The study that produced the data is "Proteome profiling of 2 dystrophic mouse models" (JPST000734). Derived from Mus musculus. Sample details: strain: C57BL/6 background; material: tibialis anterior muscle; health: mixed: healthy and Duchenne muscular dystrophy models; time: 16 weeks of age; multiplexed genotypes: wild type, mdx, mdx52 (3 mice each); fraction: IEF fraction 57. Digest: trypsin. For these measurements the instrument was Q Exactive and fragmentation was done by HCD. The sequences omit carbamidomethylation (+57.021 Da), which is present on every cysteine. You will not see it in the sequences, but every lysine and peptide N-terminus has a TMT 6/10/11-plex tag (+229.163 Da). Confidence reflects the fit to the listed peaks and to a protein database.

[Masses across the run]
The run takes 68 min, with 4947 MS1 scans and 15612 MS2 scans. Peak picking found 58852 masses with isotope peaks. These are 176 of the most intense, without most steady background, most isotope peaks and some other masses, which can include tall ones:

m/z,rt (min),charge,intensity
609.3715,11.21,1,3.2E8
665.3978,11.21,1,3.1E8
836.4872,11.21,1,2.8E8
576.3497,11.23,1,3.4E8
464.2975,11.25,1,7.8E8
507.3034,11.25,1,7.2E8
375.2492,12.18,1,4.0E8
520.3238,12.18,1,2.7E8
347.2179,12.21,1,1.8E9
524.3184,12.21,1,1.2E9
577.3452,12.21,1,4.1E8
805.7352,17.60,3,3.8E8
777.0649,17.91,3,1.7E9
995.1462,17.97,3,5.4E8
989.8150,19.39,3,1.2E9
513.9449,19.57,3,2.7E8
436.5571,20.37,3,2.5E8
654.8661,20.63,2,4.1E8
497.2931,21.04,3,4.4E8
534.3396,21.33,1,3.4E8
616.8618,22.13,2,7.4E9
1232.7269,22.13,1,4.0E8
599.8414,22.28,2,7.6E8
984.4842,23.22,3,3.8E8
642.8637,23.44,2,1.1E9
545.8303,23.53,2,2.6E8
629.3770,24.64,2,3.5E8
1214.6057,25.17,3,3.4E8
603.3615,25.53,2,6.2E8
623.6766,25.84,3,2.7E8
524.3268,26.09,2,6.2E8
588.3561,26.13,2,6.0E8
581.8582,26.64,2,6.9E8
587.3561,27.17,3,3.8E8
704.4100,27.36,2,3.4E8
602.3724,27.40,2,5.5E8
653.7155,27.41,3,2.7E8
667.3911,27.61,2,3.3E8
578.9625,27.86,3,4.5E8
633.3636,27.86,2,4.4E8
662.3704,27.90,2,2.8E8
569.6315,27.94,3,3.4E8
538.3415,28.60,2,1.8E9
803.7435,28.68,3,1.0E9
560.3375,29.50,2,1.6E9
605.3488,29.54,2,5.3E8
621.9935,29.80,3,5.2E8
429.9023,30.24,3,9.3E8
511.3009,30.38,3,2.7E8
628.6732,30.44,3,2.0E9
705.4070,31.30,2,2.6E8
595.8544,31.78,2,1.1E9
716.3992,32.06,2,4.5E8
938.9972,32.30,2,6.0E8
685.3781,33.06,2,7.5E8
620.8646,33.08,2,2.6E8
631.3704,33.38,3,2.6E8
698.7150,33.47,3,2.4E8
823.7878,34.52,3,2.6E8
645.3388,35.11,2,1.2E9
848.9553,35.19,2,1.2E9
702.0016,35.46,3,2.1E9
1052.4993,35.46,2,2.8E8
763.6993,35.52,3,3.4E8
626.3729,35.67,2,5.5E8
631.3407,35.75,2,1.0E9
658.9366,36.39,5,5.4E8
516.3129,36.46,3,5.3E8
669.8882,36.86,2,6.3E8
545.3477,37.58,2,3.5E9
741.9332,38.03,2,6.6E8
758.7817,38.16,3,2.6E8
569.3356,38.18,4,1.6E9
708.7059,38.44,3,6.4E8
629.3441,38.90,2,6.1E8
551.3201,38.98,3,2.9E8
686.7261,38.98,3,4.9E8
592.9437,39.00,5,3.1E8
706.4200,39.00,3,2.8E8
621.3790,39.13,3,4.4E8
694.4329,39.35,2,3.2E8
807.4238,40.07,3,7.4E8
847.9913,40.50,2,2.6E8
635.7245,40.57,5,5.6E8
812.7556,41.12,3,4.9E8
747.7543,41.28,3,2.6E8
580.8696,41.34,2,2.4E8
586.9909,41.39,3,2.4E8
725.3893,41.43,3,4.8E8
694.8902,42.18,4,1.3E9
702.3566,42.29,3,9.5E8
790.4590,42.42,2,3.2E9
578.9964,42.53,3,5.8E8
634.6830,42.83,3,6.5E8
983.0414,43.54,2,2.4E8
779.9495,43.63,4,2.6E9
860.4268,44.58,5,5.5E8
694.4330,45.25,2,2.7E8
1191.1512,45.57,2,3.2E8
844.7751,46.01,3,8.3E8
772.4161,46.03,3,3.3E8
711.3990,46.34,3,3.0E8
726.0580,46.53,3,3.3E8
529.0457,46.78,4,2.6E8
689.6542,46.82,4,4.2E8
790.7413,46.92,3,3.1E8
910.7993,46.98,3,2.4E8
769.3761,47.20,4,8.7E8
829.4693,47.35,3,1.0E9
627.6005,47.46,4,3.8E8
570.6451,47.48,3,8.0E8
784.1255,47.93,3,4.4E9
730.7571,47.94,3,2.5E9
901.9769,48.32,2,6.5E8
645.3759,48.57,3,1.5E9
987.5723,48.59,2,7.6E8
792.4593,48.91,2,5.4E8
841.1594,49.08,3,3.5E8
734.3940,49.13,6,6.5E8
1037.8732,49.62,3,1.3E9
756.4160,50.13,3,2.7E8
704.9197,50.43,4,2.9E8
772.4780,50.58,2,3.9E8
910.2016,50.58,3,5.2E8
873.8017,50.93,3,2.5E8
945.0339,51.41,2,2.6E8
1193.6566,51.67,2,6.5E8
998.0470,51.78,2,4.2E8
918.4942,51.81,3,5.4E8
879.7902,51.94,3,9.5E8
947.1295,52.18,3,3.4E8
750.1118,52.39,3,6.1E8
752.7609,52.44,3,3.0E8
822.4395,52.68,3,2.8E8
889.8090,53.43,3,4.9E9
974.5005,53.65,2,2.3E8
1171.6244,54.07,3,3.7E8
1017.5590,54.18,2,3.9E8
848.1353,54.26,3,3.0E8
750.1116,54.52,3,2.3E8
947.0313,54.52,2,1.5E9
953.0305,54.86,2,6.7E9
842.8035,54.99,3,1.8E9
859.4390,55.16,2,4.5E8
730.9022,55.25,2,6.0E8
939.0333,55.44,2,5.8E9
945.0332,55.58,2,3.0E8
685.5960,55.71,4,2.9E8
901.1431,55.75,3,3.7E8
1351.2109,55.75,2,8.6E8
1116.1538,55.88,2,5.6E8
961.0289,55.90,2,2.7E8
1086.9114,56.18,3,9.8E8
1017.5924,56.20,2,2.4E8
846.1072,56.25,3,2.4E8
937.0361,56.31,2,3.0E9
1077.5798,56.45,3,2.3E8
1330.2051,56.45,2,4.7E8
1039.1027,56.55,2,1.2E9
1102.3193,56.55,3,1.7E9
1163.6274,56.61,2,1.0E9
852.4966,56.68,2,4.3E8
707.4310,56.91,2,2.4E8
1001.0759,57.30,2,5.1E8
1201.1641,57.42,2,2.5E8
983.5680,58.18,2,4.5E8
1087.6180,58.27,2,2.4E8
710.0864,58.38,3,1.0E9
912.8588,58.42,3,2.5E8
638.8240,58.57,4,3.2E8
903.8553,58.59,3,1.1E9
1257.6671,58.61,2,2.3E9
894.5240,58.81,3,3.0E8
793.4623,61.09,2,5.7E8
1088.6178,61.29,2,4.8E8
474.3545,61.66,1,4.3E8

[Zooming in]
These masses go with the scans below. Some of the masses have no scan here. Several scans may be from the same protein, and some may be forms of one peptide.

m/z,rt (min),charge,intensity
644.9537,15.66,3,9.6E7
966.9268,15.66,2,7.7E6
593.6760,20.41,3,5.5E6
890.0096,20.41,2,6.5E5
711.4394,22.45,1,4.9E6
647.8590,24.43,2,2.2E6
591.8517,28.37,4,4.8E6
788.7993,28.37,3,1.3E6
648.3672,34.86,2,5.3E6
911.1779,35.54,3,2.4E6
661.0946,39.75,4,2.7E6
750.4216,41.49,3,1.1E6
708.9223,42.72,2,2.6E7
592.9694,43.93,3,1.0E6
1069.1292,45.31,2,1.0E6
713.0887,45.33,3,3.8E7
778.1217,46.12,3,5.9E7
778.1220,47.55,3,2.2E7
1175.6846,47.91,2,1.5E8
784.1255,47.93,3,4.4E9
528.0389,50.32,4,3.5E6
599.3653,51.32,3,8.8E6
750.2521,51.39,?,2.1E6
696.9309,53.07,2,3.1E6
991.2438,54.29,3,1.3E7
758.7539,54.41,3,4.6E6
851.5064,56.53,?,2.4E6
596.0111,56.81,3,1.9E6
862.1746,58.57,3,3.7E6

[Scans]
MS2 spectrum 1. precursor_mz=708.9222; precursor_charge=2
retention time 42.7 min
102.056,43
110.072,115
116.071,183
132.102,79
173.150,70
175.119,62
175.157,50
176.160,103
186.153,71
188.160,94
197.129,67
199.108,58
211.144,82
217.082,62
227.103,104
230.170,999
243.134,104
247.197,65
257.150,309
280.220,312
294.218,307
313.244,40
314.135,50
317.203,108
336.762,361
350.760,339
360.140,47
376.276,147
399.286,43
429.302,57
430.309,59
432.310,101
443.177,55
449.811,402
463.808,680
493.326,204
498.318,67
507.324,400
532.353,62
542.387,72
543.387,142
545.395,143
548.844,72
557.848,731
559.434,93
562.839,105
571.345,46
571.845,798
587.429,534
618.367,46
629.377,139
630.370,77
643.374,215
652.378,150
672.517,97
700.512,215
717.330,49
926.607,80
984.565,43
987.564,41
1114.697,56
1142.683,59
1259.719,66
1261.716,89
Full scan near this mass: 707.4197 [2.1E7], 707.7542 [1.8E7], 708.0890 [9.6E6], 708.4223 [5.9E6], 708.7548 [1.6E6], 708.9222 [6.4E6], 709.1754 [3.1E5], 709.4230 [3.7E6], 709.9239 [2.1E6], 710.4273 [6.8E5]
Top candidate: KLPESEE(me)L
How sure: strong, 90%
Interpreted peaks: 230.170 [whole tag]; 571.845 [b6++]; 463.808 [b4++]; 587.429 [b1]; 507.324 [b5++]; 257.150 [y2-H2O]; 700.512 [b2]; 643.374 [b7++]; 562.839 [b6-H2O++]; 672.517 [a2]; 559.434 [a1]; 926.607 [b4]; 132.102 [y1]; 498.318 [b5-H2O++]; 1142.683 [b6]; 443.177 [int(PESE)]; 314.135 [int(PES)]; 717.330 [y6]; 360.140 [int(SEE(me))]; 102.056 [Imm-E]

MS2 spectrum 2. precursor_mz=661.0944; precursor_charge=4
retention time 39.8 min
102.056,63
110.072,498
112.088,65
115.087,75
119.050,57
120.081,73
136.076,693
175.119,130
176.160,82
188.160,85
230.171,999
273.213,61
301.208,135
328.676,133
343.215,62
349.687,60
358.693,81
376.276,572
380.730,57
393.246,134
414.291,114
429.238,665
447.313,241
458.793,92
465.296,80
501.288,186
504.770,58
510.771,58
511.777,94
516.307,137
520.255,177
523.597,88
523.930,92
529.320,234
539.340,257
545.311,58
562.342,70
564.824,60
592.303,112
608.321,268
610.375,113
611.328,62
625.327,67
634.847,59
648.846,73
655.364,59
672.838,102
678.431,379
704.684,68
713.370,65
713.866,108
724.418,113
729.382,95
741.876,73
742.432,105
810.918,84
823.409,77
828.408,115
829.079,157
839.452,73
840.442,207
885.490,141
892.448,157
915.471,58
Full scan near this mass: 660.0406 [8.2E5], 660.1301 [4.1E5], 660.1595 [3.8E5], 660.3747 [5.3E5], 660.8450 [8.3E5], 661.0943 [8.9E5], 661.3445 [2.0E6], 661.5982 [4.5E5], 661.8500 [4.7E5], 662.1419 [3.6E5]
Top candidate: AIDRGDYYLEGYRDNAYK via the M+1 peak
How sure: very strong, 99%
Interpreted peaks: 230.171 [whole tag]; 136.076 [Imm-Y]; 429.238 [b6++]; 376.276 [y1]; 608.321 [y8++]; 539.340 [y2]; 529.320 [b3]; 840.442 [b6-NH3]; 892.448 [y12++]; 301.208 [b1]; 414.291 [b2]; 724.418 [y4]; 610.375 [y3]; 592.303 [b8++]; 713.866 [b10++ M+1]; 672.838 [y9++]; 729.382 [y10++]; 810.918 [y11++]; 823.409 [b12++]; 648.846 [b9++]; 839.452 [y5]; 741.876 [b11++]; 704.684 [y15+++]; 112.088 [Imm-R-NH3]; 713.370 [b10++]; 102.056 [Imm-E]; 343.215 [b4++]; 273.213 [a1]; 510.771 [b7++]

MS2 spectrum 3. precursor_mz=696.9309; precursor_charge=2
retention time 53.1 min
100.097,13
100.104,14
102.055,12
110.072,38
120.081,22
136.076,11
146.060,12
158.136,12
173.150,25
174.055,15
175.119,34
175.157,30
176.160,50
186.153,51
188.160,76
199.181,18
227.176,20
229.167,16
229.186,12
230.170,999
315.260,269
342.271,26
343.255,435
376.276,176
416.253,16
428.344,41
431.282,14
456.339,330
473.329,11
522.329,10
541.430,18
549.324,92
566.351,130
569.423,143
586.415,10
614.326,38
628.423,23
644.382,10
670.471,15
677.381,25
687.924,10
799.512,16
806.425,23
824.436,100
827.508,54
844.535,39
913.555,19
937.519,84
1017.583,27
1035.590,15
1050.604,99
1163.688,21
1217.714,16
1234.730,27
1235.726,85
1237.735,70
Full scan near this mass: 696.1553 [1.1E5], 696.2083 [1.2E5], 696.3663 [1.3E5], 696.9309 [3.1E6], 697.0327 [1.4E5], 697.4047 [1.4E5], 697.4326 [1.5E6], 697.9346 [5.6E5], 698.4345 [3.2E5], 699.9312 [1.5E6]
Top candidate: ILIEEW(kyn)K
How sure: strong, 90%
Interpreted peaks: 230.170 [whole tag]; 343.255 [b1]; 456.339 [b2]; 315.260 [a1]; 376.276 [y1]; 569.423 [b3]; 566.351 [y2]; 824.436 [y4]; 1050.604 [y6]; 549.324 [y2-NH3]; 937.519 [y5]; 827.508 [b5]; 428.344 [a2]; 1017.583 [b6]; 677.381 [y3-H2O]; 806.425 [y4-H2O]; 227.176 [int(LI)]; 199.181 [int(LI-CO)]; 541.430 [a3]; 799.512 [a5]; 102.055 [Imm-E]; 687.924 [prec-H2O++]

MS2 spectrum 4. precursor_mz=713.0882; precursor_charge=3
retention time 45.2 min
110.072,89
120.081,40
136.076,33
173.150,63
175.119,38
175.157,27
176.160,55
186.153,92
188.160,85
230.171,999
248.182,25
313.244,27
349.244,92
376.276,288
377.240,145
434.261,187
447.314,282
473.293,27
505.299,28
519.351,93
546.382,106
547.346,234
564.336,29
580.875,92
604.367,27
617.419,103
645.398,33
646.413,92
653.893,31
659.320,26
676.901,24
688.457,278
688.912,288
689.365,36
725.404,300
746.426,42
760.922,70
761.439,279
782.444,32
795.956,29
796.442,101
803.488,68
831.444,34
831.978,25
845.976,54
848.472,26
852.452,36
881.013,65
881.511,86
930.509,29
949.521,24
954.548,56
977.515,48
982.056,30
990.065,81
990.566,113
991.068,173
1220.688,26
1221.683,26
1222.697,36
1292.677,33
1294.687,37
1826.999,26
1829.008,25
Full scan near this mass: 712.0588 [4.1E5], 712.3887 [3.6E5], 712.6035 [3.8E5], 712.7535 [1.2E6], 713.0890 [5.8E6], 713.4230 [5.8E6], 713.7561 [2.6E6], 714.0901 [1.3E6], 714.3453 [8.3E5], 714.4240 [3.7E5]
Top candidate: FGLVDSEKDAAVAK
How sure: very strong, 99%
Interpreted peaks: 230.171 [whole tag]; 725.404 [b9++]; 688.912 [y9++]; 376.276 [y1]; 447.314 [y2]; 761.439 [b5]; 688.457 [y5]; 547.346 [b3]; 434.261 [b2]; 377.240 [b1]; 546.382 [y3]; 617.419 [y4]; 796.442 [b11++]; 519.351 [a3]; 349.244 [a1]; 580.875 [y7++]; 646.413 [b4]; 881.511 [y13++ M+1]; 760.922 [b10++]; 803.488 [y6]; 881.013 [y13++]; 845.976 [b12++]; 977.515 [b7]; 746.426 [y10++]; 120.081 [Imm-F]; 689.365 [int(DSEK)]; 645.398 [y8++]; 795.956 [y11++]; 473.293 [int(KD)]; 848.472 [b6]; 949.521 [a7]

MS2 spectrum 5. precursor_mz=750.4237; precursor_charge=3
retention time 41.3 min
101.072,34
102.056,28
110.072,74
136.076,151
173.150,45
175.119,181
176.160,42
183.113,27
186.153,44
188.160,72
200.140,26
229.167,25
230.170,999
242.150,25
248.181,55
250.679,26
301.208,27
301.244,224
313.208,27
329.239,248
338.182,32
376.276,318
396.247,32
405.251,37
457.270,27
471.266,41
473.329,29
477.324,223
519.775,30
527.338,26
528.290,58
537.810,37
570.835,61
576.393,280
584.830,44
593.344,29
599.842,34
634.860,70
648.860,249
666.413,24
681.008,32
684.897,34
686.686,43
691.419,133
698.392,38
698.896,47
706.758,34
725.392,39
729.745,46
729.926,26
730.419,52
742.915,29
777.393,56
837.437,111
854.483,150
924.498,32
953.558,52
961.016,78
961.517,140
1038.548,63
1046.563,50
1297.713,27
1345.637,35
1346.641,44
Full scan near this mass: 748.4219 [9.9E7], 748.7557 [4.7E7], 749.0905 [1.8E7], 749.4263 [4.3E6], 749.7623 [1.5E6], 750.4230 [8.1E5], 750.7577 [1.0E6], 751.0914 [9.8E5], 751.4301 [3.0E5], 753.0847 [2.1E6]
Top candidate: VPTREENLQVYN(deam)VTK
How sure: very strong, 99%
Interpreted peaks: 230.170 [whole tag]; 376.276 [y1]; 576.393 [y3]; 648.860 [b9++]; 329.239 [b1]; 301.244 [a1]; 477.324 [y2]; 136.076 [Imm-Y]; 854.483 [y5]; 961.517 [y14++ M+1]; 691.419 [y4]; 837.437 [b12++]; 961.016 [y14++]; 1038.548 [b7-NH3]; 528.290 [b7++]; 953.558 [y6]; 698.896 [b10++ M+1]; 584.830 [b8++]; 471.266 [b6++]; 698.392 [b10++]; 101.072 [Imm-Q]; 924.498 [b6-NH3]; 519.775 [b7-NH3++]; 102.056 [Imm-E]; 527.338 [b3]; 242.150 [int(LQ)]; 666.413 [b4-NH3]

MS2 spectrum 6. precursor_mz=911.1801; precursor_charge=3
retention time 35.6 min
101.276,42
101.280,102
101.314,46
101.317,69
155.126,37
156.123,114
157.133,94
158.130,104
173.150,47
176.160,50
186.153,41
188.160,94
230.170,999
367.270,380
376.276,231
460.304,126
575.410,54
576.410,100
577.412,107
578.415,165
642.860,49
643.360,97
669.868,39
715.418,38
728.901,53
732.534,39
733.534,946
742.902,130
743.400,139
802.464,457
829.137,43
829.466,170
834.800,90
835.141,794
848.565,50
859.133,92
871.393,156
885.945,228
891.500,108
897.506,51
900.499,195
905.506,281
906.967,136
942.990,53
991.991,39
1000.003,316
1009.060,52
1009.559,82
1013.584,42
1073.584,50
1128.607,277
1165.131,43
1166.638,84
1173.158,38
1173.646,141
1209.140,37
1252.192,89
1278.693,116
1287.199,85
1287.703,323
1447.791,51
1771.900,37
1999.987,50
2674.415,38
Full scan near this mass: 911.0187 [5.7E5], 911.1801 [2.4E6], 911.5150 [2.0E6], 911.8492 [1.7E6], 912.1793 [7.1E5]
Top candidate: not identified

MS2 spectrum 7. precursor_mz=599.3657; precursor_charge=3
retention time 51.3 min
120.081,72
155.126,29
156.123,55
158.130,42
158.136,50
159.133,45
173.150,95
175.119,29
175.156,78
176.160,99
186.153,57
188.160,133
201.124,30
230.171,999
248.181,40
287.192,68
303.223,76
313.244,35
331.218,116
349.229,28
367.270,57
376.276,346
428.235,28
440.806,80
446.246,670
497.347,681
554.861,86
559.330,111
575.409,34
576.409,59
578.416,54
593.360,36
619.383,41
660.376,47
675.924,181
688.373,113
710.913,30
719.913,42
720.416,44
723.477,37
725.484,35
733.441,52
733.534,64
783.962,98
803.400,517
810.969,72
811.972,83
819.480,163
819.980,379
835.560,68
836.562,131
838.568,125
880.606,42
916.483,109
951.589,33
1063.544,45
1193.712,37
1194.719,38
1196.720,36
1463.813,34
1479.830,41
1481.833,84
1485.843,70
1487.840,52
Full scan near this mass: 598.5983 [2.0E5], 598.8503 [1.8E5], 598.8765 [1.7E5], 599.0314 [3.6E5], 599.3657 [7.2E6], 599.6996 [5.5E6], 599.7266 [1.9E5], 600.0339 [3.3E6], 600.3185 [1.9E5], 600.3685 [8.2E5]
Top candidate: TDIEDLFKK
How sure: very strong, 99%
Interpreted peaks: 230.171 [whole tag]; 497.347 [y4++]; 446.246 [b2]; 803.400 [b5]; 376.276 [y1]; 675.924 [y7++]; 331.218 [b1]; 688.373 [b4]; 559.330 [b3]; 916.483 [b6]; 554.861 [y5++]; 440.806 [y3++]; 303.223 [a1]; 120.081 [Imm-F]; 733.534 [y2]; 367.270 [y2++]; 733.441 [y8++]; 660.376 [a4]; 1063.544 [b7]; 880.606 [y3]; 619.383 [y6++]; 593.360 [prec-H2O+++]; 710.913 [b8++]; 428.235 [b2-H2O]

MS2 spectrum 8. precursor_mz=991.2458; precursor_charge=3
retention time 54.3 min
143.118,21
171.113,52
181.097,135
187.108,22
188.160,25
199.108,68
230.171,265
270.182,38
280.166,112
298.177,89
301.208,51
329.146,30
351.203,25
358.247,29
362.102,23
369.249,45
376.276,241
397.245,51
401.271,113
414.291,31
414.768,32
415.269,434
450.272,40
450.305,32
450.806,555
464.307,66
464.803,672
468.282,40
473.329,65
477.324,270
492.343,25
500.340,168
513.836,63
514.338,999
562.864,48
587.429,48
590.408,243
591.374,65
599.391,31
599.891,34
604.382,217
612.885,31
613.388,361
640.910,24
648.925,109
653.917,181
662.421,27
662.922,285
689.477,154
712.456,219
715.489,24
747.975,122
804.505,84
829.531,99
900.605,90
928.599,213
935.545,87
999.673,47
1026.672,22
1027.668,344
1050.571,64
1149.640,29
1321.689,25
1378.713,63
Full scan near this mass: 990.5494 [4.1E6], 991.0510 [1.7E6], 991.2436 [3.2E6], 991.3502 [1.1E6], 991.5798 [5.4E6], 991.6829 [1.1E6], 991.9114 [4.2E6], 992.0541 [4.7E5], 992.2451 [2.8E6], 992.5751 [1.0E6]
Top candidate: KQNVVPTVVAVGGDVDMDVLTK
How sure: very strong, 99%
Interpreted peaks: 514.338 [b5++]; 464.803 [b4++]; 415.269 [b3++]; 613.388 [b7++]; 1027.668 [b5]; 662.922 [b8++]; 477.324 [y2]; 230.171 [whole tag]; 590.408 [y3]; 376.276 [y1]; 712.456 [b9++]; 604.382 [b7-H2O++]; 928.599 [b4]; 653.917 [b8-H2O++]; 689.477 [y4]; 181.097 [int(PT-H2O)]; 747.975 [b10++]; 280.166 [int(VPT-H2O)]; 829.531 [b3]; 900.605 [a4]; 298.177 [int(VPT)]; 935.545 [y6]; 804.505 [y5]; 199.108 [int(PT)]; 1050.571 [y7]; 1378.713 [y11]; 171.113 [int(VA)]; 397.245 [int(VVPT)]; 562.864 [b6++]; 587.429 [b1]; 999.673 [a5]; 369.249 [int(VVAV)]; 468.282 [int(PTVVA)]; 270.182 [int(VVA)]; 329.146 [int(VGGD)]; 1149.640 [y8]; 358.247 [b2++]; 1321.689 [y10]; 715.489 [b2]; 362.102 [int(DMD)]; 143.118 [int(VA-CO)]

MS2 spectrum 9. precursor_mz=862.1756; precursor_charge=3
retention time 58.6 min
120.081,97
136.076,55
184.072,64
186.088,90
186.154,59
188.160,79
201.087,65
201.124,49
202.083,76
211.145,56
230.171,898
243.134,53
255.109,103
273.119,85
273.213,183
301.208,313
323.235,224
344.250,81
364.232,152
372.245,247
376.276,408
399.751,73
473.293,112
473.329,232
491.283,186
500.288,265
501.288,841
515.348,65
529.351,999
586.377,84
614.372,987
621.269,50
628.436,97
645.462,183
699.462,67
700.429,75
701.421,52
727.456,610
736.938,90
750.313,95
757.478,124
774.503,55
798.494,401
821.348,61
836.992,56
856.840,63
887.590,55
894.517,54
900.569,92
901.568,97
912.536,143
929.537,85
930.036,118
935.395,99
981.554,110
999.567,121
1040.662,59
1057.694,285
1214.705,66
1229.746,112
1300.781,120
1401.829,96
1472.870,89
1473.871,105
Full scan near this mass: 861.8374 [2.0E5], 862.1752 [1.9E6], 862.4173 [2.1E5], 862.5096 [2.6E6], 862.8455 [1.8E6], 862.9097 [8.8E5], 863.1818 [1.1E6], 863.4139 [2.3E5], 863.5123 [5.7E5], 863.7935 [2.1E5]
Top candidate: AAELIANSLATAGDGLIELRK
How sure: very strong, 99%
Interpreted peaks: 529.351 [y7++]; 614.372 [b4]; 230.171 [whole tag]; 501.288 [b3]; 727.456 [b5]; 376.276 [y1]; 798.494 [b6]; 301.208 [b1]; 1057.694 [y7]; 372.245 [b2]; 323.235 [y3++]; 645.462 [y3]; 273.213 [a1]; 912.536 [b7]; 757.478 [y4-NH3]; 999.567 [b8]; 1300.781 [y10]; 930.036 [y16++ M+1]; 473.293 [a3]; 1229.746 [y9]; 981.554 [b8-H2O]; 1473.871 [y12 M+1]; 255.109 [int(ANS-H2O)]; 628.436 [y3-NH3]; 1401.829 [y11]; 186.088 [int(AN)]; 736.938 [y12++]; 1472.870 [y12]; 929.537 [y16++]; 273.119 [int(ANS)]; 586.377 [a4]; 344.250 [a2]; 202.083 [int(NS)]; 699.462 [a5]; 201.087 [int(AE)]; 515.348 [y2-NH3]; 184.072 [int(NS-H2O)]; 1040.662 [y7-NH3]; 836.992 [y14++]; 887.590 [y5]; 774.503 [y4]; 243.134 [int(EL)]; 701.421 [y11++]; 201.124 [int(SL)]

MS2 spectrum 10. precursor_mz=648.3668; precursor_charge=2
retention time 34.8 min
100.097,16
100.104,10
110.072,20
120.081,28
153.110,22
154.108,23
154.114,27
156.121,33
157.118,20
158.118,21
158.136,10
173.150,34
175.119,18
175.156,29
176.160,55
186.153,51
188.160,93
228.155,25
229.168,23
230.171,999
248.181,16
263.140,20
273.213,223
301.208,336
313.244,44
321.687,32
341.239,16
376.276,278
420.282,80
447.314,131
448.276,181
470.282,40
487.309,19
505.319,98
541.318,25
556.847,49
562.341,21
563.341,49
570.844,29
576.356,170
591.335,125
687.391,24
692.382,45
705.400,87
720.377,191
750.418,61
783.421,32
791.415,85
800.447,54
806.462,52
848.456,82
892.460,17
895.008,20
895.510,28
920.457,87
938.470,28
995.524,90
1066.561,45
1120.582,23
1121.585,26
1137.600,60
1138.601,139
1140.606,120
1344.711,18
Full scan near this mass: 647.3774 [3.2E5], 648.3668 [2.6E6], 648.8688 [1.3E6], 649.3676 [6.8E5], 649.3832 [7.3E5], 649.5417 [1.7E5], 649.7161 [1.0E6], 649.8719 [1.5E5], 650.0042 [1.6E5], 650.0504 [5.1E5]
Top candidate: AFE(me)EAEK
How sure: strong, 90%
Interpreted peaks: 230.171 [whole tag]; 301.208 [b1]; 376.276 [y1]; 273.213 [a1]; 720.377 [b4]; 448.276 [b2]; 576.356 [y3]; 591.335 [b3]; 505.319 [y2]; 995.524 [y6]; 705.400 [y4]; 920.457 [b6]; 791.415 [b5]; 848.456 [y5]; 420.282 [a2]; 563.341 [a3]; 692.382 [a4]; 120.081 [Imm-F]; 687.391 [y4-H2O]; 487.309 [y2-H2O]; 892.460 [a6]

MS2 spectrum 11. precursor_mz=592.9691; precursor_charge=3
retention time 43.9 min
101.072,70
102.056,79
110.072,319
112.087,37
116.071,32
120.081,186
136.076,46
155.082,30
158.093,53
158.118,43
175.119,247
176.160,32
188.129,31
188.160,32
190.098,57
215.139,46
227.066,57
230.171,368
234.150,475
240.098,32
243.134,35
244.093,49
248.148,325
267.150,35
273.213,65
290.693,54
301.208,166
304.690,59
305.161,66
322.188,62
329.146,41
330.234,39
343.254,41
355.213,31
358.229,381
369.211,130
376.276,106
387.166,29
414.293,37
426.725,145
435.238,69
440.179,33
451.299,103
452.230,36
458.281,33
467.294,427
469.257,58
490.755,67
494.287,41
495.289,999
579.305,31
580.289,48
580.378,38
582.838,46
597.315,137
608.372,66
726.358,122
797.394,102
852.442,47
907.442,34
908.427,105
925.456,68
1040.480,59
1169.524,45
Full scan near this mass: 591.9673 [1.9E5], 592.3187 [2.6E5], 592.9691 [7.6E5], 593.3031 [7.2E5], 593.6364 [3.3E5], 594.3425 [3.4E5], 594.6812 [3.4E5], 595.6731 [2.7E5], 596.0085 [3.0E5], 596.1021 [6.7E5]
Top candidate: AGHIEDQAEQFFR
How sure: very strong, 99%
Interpreted peaks: 495.289 [b3]; 467.294 [a3]; 358.229 [b2]; 230.171 [whole tag]; 248.148 [b3++]; 110.072 [Imm-H]; 175.119 [y1]; 120.081 [Imm-F]; 301.208 [b1]; 426.725 [b6++]; 597.315 [y4]; 369.211 [b5++]; 726.358 [y5]; 908.427 [y7-NH3]; 797.394 [y6]; 102.056 [Imm-E]; 101.072 [Imm-Q]; 925.456 [y7]; 490.755 [b7++]; 608.372 [b4]; 305.161 [y2-NH3]; 273.213 [a1]; 322.188 [y2]; 1040.480 [y8]; 304.690 [b4++]; 469.257 [y3]; 158.093 [y1-NH3]; 244.093 [int(DQ)]; 580.289 [y4-NH3]; 852.442 [b6]; 215.139 [int(IE-CO)]; 1169.524 [y9]; 329.146 [int(QAE)]; 330.234 [a2]; 580.378 [a4]; 112.087 [Imm-R-NH3]; 452.230 [y3-NH3]; 243.134 [int(IE)]; 907.442 [y7-H2O]; 579.305 [y4-H2O]

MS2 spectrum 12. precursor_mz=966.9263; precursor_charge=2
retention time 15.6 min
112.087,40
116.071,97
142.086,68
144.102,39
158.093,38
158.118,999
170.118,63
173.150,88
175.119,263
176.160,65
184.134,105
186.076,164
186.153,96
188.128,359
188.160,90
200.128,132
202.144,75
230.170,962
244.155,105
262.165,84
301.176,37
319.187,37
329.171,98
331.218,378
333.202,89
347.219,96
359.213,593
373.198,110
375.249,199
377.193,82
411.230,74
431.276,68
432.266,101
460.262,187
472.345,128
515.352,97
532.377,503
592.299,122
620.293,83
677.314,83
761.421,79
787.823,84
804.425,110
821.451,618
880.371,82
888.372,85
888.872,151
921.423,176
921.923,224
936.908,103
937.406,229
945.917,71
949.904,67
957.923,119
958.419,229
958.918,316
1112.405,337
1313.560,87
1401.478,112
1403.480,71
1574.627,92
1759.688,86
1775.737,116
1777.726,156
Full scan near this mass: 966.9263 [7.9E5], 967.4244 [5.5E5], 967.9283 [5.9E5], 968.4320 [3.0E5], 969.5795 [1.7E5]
Top candidate: ETCGCCDCEKR
How sure: very strong, 99%
Interpreted peaks: 230.170 [whole tag]; 821.451 [y4]; 359.213 [b1]; 532.377 [y2]; 331.218 [a1]; 1112.405 [b7]; 958.918 [prec-NH3++ M+1]; 175.119 [y1]; 958.419 [prec-NH3++]; 460.262 [b2]; 592.299 [a3]; 957.923 [prec-H2O++]; 1401.478 [b9]; 804.425 [y4-NH3]; 432.266 [a2]; 515.352 [y2-NH3]; 1574.627 [y10]; 1313.560 [y8]; 787.823 [y10++]; 620.293 [b3]; 677.314 [b4]; 112.087 [Imm-R-NH3]; 158.093 [y1-NH3]

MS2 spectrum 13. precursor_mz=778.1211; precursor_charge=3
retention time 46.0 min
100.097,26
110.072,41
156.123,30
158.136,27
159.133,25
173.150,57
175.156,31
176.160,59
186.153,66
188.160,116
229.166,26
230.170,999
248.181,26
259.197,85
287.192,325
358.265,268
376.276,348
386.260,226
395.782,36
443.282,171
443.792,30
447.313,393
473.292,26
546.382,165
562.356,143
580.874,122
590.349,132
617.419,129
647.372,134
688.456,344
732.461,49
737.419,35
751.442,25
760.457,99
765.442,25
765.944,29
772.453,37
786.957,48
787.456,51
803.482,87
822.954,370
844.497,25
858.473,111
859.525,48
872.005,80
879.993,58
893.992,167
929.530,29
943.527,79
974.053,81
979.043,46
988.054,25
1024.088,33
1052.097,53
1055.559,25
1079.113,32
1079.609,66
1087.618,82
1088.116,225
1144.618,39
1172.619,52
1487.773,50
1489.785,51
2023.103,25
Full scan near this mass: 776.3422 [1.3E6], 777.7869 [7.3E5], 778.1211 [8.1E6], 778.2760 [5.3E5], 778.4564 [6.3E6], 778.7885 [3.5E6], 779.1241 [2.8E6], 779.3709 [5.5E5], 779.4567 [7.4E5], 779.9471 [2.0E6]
Compared with scan 4, the neutral mass is about 195.10 Da heavier. Recurring here: scan 4's y1, y2, y3, y4, y5, y6 and y7++. Shifted by that mass, divided by the ion's charge: scan 4's b7 to 1172.619 (b10 here), b9++ to 822.954 (b12++ here), b10++ to 858.473 (b13++ here), b11++ to 893.992 (b14++ here), b12++ to 943.527 (b15++ here).
Top candidate: GVGFGLVD(-h2o)SEKDAAVAK
How sure: moderate, 65%
Alternative assignments: GVGFGLVDSE(-h2o)KDAAVAK, very weak, 15%; GVGFGLVDS(-h2o)EKDAAVAK, very weak, 10%
Same sequence; the site is what is uncertain.
Interpreted peaks (best match): 230.170 [whole tag]; 447.313 [y2]; 822.954 [b12++]; 376.276 [y1]; 688.456 [y5]; 287.192 [b1]; 358.265 [a2]; 386.260 [b2]; 443.282 [b3]; 893.992 [b14++]; 546.382 [y3]; 562.356 [a4]; 647.372 [b5]; 590.349 [b4]; 617.419 [y4]; 580.874 [y7++]; 858.473 [b13++]; 760.457 [b6]; 803.482 [y6]; 259.197 [a1]; 974.053 [y15++]; 872.005 [y13++]; 943.527 [b15++]; 1172.619 [b10]; 787.456 [y11++ M+1]; 732.461 [a6]; 786.957 [y11++]; 859.525 [b7]; 979.043 [b16++]; 1144.618 [a10]; 772.453 [prec-NH3+++]; 737.419 [y10++]; 765.944 [b11++ M+1]; 473.292 [int(KD)]; 765.442 [b11++]

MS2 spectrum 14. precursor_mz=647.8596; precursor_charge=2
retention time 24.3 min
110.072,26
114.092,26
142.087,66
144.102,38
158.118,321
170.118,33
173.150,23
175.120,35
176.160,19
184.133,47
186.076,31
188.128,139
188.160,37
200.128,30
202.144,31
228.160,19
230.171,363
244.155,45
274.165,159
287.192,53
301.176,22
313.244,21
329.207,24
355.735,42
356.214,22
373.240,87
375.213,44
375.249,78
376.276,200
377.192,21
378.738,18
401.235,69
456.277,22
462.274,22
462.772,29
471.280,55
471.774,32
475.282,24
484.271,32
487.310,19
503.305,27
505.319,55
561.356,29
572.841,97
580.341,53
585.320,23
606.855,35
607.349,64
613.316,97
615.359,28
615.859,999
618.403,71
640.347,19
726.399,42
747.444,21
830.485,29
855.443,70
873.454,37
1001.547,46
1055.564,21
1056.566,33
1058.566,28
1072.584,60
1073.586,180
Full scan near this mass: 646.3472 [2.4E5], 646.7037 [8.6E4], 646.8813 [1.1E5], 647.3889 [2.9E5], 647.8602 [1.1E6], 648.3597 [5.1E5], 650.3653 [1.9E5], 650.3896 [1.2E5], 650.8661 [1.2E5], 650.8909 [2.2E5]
Top candidate: GNM(ox)ELEK
How sure: strong, 90%
Interpreted peaks: 615.859 [prec-CH4SO++]; 230.171 [whole tag]; 376.276 [y1]; 613.316 [b4-CH4SO]; 373.240 [a2]; 618.403 [y3]; 855.443 [b6-CH4SO]; 401.235 [b2]; 505.319 [y2]; 287.192 [b1]; 726.399 [b5-CH4SO]; 484.271 [b3-CH4SO]; 830.485 [y5-CH4SO]; 747.444 [y4]; 487.310 [y2-H2O]

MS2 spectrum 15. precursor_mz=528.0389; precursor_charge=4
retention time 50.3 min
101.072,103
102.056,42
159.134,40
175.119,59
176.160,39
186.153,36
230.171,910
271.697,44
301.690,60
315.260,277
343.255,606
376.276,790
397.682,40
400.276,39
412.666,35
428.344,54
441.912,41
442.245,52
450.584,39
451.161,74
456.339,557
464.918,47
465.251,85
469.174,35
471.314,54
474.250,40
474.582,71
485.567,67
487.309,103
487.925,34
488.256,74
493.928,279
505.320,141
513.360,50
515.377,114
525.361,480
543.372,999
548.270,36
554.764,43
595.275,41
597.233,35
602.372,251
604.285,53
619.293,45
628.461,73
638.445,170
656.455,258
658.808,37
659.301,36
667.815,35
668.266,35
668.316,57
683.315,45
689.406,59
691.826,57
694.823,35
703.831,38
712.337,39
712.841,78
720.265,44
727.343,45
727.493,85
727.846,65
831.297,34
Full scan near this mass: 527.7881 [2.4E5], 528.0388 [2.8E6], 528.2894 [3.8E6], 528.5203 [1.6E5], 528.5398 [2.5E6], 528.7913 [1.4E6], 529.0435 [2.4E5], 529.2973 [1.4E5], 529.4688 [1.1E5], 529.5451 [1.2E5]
Top candidate: ILSLAQEQVGNSPEK, carrying a calcium ion in place of two protons (+37.947 Da) at an undetermined site
How sure: strong, 90%
Interpreted peaks: 543.372 [b3]; 230.171 [whole tag]; 376.276 [y1]; 343.255 [b1]; 456.339 [b2]; 525.361 [b3-H2O]; 315.260 [a1]; 656.455 [b4]; 602.372 [y3]; 638.445 [b4-H2O]; 505.320 [y2]; 515.377 [a3]; 101.072 [Imm-Q]; 487.309 [y2-H2O]; 727.493 [b5]; 628.461 [a4]; 727.846 [y11++ M+1]; 301.690 [y3++]; 689.406 [y4]; 691.826 [y10++]; 428.344 [a2]; 683.315 [y10-NH3++]; 727.343 [y11++]; 102.056 [Imm-E]

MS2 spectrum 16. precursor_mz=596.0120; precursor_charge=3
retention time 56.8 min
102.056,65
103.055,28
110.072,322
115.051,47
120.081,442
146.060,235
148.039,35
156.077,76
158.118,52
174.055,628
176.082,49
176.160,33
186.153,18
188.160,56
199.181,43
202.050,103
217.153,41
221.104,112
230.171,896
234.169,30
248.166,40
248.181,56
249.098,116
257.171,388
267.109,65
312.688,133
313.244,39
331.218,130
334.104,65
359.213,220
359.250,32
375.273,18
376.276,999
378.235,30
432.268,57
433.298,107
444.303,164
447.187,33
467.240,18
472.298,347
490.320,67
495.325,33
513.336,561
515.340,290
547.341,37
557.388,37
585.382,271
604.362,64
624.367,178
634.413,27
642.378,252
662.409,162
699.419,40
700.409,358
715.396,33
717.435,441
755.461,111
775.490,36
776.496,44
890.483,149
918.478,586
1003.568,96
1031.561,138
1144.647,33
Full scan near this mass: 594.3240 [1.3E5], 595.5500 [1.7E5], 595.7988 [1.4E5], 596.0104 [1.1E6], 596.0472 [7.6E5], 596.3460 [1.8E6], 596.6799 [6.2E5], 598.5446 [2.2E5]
Top candidate: ELIDW(diox)LIEHK
How sure: strong, 90%
Interpreted peaks: 376.276 [y1]; 230.171 [whole tag]; 918.478 [b5]; 513.336 [y2]; 257.171 [y2++]; 700.409 [b4]; 472.298 [b2]; 110.072 [Imm-H]; 585.382 [b3]; 642.378 [y3]; 359.213 [b1]; 624.367 [y3-H2O]; 444.303 [a2]; 890.483 [a5]; 1031.561 [b6]; 312.688 [y3-H2O++]; 331.218 [a1]; 249.098 [int(EH-H2O)]; 755.461 [y4]; 1003.568 [a6]; 102.056 [Imm-E]; 267.109 [int(EH)]; 334.104 [int(DW(diox))]; 557.388 [a3]; 1144.647 [b7]; 495.325 [y2-H2O]; 447.187 [int(IDW(diox))]; 359.250 [y1-NH3]; 378.235 [y4++]

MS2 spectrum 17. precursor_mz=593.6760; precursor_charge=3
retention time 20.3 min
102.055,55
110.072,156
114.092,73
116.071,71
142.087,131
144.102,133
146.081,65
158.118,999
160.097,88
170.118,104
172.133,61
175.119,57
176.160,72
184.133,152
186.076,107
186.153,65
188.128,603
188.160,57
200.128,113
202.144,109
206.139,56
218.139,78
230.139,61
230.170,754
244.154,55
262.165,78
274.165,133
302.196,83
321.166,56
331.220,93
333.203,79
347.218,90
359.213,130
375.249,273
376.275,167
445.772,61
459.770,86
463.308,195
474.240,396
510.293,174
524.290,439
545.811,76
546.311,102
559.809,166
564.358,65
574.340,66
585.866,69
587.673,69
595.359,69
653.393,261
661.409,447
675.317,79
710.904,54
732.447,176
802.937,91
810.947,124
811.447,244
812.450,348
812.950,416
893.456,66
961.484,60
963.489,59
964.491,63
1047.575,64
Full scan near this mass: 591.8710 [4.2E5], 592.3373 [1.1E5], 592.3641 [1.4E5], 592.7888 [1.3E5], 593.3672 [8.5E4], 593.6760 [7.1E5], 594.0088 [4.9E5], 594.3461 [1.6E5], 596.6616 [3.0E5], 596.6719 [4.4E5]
Top candidate: EDSKEAPTSK
How sure: very strong, 99%
Interpreted peaks: 230.170 [whole tag]; 661.409 [y4]; 524.290 [b5++]; 474.240 [b2]; 653.393 [y8++]; 463.308 [y2]; 732.447 [y5]; 376.275 [y1]; 559.809 [b6++]; 274.165 [y3-NH3++]; 359.213 [b1]; 331.220 [a1]; 459.770 [b4++]; 587.673 [prec-H2O+++]; 574.340 [int(SKE)]; 564.358 [y3]; 1047.575 [b5]; 102.055 [Imm-E]; 710.904 [y9++]

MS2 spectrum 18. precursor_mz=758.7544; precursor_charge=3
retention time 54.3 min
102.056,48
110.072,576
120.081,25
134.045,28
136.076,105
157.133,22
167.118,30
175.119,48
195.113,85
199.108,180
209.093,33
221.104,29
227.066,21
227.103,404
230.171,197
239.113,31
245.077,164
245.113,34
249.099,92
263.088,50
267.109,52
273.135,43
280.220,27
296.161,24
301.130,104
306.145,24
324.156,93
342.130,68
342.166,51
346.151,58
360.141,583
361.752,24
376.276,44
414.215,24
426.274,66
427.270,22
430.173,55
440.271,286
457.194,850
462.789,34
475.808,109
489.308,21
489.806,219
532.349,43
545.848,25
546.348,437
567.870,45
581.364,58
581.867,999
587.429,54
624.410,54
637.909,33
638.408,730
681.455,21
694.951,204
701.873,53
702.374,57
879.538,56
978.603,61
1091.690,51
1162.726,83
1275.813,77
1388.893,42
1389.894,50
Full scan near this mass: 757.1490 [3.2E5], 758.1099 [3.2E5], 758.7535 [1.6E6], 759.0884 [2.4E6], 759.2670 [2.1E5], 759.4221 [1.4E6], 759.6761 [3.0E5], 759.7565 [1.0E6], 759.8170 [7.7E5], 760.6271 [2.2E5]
Top candidate: KYEVLALLYHEPPED
How sure: very strong, 99%
Interpreted peaks: 581.867 [b6++]; 457.194 [y4]; 638.408 [b7++]; 360.141 [y3]; 110.072 [Imm-H]; 546.348 [b5++]; 227.103 [int(EP)]; 440.271 [b3++]; 489.806 [b4++]; 694.951 [b8++]; 230.171 [whole tag]; 199.108 [int(EP-CO)]; 245.077 [y2-H2O]; 136.076 [Imm-Y]; 301.130 [int(YH)]; 324.156 [int(EPP)]; 249.099 [int(HE-H2O)]; 195.113 [int(PP)]; 1162.726 [b6]; 1275.813 [b7]; 342.130 [y3-H2O]; 978.603 [b4]; 879.538 [b3]; 430.173 [int(YHE)]; 587.429 [b1]; 267.109 [int(HE)]; 1091.690 [b5]; 263.088 [y2]; 1389.894 [b8 M+1]; 102.056 [Imm-E]; 273.135 [int(YH-CO)]; 1388.893 [b8]; 209.093 [int(EP-H2O)]; 239.113 [int(HE-CO)]; 167.118 [int(PP-CO)]; 134.045 [y1]; 306.145 [int(EPP-H2O)]; 414.215 [int(LYH)]

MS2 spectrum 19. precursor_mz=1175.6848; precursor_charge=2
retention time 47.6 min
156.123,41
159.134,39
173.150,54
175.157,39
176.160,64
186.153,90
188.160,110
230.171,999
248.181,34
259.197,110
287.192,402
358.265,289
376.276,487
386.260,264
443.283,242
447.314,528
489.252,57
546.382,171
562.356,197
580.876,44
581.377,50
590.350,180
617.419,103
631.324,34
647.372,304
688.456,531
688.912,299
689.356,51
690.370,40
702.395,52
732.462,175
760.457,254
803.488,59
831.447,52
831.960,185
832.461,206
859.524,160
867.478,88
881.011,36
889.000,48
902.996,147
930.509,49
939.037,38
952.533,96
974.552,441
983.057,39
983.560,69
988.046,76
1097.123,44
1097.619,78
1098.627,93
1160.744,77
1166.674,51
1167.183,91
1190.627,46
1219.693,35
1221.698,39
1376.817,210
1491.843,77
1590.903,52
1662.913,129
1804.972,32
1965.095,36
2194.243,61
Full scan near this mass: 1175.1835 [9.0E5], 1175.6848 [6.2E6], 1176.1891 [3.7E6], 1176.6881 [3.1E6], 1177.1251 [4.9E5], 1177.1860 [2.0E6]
Against scan 4, this peptide measures about 213.11 Da heavier. The peaks in common include scan 4's y1, y2, y3, y4, y5, y6, y9++ and y13++. Shifted by that mass: scan 4's b1 to 590.350 (b4 here), b2 to 647.372 (b5 here), b3 to 760.457 (b6 here), b4 to 859.524 (b7 here), b5 to 974.552 (b8 here).
Top candidate: GVGFGLVDSEKDAAVAK
How sure: very strong, 99%
Interpreted peaks: 230.171 [whole tag]; 688.456 [y5]; 447.314 [y2]; 376.276 [y1]; 974.552 [b8]; 287.192 [b1]; 647.372 [b5]; 688.912 [y9++]; 358.265 [a2]; 386.260 [b2]; 760.457 [b6]; 443.283 [b3]; 1376.817 [y9]; 832.461 [b12++ M+1]; 562.356 [a4]; 831.960 [b12++]; 590.350 [b4]; 732.462 [a6]; 546.382 [y3]; 859.524 [b7]; 902.996 [b14++]; 1662.913 [b12]; 259.197 [a1]; 617.419 [y4]; 952.533 [b15++]; 1167.183 [prec-H2O++ M+1]; 867.478 [b13++]; 1160.744 [y7]; 1491.843 [y10]; 988.046 [b16++]; 983.560 [y15++ M+1]; 803.488 [y6]; 1590.903 [y11]; 1166.674 [prec-H2O++]; 1190.627 [b10]; 983.057 [y15++]; 1965.095 [y15]; 881.011 [y13++]; 1804.972 [b14]

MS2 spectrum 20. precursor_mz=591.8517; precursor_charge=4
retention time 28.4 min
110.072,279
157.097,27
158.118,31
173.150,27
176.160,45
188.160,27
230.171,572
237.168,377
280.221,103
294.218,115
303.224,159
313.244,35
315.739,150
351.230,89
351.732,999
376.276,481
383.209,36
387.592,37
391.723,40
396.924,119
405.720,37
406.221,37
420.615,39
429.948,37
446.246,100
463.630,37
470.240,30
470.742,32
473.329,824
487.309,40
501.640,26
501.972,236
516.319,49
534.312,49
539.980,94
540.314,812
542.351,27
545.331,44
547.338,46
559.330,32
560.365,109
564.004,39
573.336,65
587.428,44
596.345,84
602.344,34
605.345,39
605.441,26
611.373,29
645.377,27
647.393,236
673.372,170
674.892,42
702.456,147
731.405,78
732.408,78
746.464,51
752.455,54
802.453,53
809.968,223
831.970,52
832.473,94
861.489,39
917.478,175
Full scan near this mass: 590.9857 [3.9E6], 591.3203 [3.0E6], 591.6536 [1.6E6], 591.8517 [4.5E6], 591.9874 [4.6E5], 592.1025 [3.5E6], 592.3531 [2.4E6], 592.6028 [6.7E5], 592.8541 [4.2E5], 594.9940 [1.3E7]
Top candidate: KDKEVTDDVSSPK
How sure: very strong, 99%
Interpreted peaks: 351.732 [b2++]; 473.329 [y2]; 540.314 [b8+++]; 230.171 [whole tag]; 376.276 [y1]; 237.168 [y2++]; 647.393 [y4]; 501.972 [b7+++]; 809.968 [b8++]; 702.456 [b2]; 396.924 [b4+++]; 294.218 [b1++]; 560.365 [y3]; 832.473 [y11++ M+1]; 573.336 [b9+++]; 752.455 [b7++]; 831.970 [y11++]; 746.464 [y5]; 587.428 [b1]; 487.309 [int(KE)]; 861.489 [y6]; 429.948 [b5+++]; 463.630 [b6+++]; 602.344 [b10+++]; 542.351 [y3-H2O]

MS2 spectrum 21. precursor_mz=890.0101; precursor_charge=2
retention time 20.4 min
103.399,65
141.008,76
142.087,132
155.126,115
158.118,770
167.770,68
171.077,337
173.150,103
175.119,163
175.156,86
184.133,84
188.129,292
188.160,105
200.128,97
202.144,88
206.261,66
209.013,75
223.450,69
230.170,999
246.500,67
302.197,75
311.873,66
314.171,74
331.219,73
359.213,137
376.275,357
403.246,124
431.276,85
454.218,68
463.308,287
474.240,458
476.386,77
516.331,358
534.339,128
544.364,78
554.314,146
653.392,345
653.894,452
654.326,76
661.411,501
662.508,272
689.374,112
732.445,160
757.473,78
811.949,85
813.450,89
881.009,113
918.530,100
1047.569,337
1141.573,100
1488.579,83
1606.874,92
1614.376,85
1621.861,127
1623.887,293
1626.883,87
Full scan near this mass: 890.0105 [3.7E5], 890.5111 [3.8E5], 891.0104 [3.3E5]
The same neutral mass as scan 17, at another charge and at about the same time. Shared peaks include that scan's b1, b2, b5, y1, y2, y4, y5 and y8++.
Top candidate: EDSKEAPTSK
How sure: very strong, 99%
Interpreted peaks: 230.170 [whole tag]; 661.411 [y4]; 474.240 [b2]; 653.894 [y8++ M+1]; 376.275 [y1]; 653.392 [y8++]; 1047.569 [b5]; 463.308 [y2]; 732.445 [y5]; 359.213 [b1]; 881.009 [prec-H2O++]; 918.530 [b4]; 331.219 [a1]

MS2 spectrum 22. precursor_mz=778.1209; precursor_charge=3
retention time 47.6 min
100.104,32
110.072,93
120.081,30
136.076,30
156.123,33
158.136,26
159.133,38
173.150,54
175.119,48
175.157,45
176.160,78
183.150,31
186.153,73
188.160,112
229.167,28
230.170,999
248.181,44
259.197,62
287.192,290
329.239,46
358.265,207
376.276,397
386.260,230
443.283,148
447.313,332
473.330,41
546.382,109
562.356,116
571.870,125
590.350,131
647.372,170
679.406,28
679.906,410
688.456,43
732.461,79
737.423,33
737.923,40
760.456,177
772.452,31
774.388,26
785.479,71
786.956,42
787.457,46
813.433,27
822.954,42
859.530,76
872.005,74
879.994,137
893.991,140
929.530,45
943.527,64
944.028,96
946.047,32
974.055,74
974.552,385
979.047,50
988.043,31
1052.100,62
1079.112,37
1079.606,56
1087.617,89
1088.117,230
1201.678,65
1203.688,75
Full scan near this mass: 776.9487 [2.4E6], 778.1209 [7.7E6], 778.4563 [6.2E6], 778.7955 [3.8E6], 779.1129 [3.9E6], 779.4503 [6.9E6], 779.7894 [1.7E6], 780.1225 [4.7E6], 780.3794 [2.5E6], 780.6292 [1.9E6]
Against scan 19, this peptide measures about 18.01 Da lighter. The peaks in common include scan 19's b5, b6, b7, b8, y1, y2, y3 and y5. Shifted by that mass, divided by the ion's charge: scan 19's b12++ to 822.954, b14++ to 893.991, b15++ to 943.527, b16++ to 979.047, y6 to 785.479.
Top candidate: GVGFGLVDSEKD(-h2o)AAVAK
How sure: strong, 90%
Interpreted peaks: 230.170 [whole tag]; 679.906 [y9++]; 376.276 [y1]; 974.552 [b8]; 447.313 [y2]; 287.192 [b1]; 386.260 [b2]; 358.265 [a2]; 760.456 [b6]; 647.372 [b5]; 443.283 [b3]; 893.991 [b14++]; 590.350 [b4]; 571.870 [y7++]; 562.356 [a4]; 546.382 [y3]; 944.028 [b15++ M+1]; 732.461 [a6]; 859.530 [b7]; 872.005 [y13++]; 974.055 [y15++]; 785.479 [y6]; 943.527 [b15++]; 259.197 [a1]; 979.047 [b16++]; 787.457 [y11++ M+1]; 688.456 [y5]; 786.956 [y11++]; 822.954 [b12++]; 737.923 [y10++ M+1]; 737.423 [y10++]; 772.452 [prec-NH3+++]; 120.081 [Imm-F]

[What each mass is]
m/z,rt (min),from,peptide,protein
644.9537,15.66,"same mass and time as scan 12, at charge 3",ETCGCCDCEKR,Col6a2
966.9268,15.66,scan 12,ETCGCCDCEKR,Col6a2
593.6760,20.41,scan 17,EDSKEAPTSK,Trdn
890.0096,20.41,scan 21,EDSKEAPTSK,Trdn
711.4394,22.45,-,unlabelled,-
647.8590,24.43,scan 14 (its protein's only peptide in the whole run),GNM(ox)ELEK,Itsn2 (rests on one peptide)
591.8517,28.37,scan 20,KDKEVTDDVSSPK,Trdn
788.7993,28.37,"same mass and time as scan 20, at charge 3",KDKEVTDDVSSPK,Trdn
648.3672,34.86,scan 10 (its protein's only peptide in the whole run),AFE(me)EAEK,Vcp (rests on one peptide)
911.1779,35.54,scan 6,unlabelled,-
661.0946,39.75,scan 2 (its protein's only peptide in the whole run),AIDRGDYYLEGYRDNAYK via the M+1 peak,Pcmtd1 (rests on one peptide)
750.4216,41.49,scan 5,VPTREENLQVYN(deam)VTK,Trdn
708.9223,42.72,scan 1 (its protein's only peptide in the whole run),KLPESEE(me)L,Myoz3 (rests on one peptide)
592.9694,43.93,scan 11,AGHIEDQAEQFFR,Pigk
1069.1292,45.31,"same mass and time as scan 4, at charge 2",FGLVDSEKDAAVAK,Casq1
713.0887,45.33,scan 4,FGLVDSEKDAAVAK,Casq1
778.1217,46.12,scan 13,GVGFGLVD(-h2o)SEKDAAVAK (site uncertain),Casq1
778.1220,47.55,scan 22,GVGFGLVDSEKD(-h2o)AAVAK,Casq1
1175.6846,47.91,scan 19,GVGFGLVDSEKDAAVAK,Casq1
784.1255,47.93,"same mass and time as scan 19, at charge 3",GVGFGLVDSEKDAAVAK,Casq1
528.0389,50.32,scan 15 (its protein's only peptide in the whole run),ILSLAQEQVGNSPEK + a calcium ion in place of two protons (+37.947 Da) (site open),C4a (or a close relative) (rests on one peptide)
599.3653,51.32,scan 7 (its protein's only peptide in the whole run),TDIEDLFKK,Plcb4 (rests on one peptide)
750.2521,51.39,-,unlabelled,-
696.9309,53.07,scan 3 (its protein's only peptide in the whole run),ILIEEW(kyn)K,Prkcsh (rests on one peptide)
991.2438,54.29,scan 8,KQNVVPTVVAVGGDVDMDVLTK,Col6a2
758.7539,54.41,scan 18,KYEVLALLYHEPPED,Casq1
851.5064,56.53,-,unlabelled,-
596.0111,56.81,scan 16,ELIDW(diox)LIEHK,Deptor
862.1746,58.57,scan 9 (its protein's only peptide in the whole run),AAELIANSLATAGDGLIELRK,Phb1 (rests on one peptide)

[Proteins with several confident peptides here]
- Scans 4, 13, 18, 19 and 22: 3 peptides of Calsequestrin-1 (Casq1, O09165). These scans cover residues 63-77 and 103-119 of its 405 residues.
- Scans 5, 17, 20 and 21: 3 peptides of Triadin (Trdn, E9Q9K5). These scans cover residues 573-587, 609-618 and 632-644 of its 693 residues.
- Scans 8 and 12: 2 peptides of Collagen alpha-2(VI) chain (Col6a2, Q02788). These scans cover residues 615-625 and 981-1002 of its 1034 residues.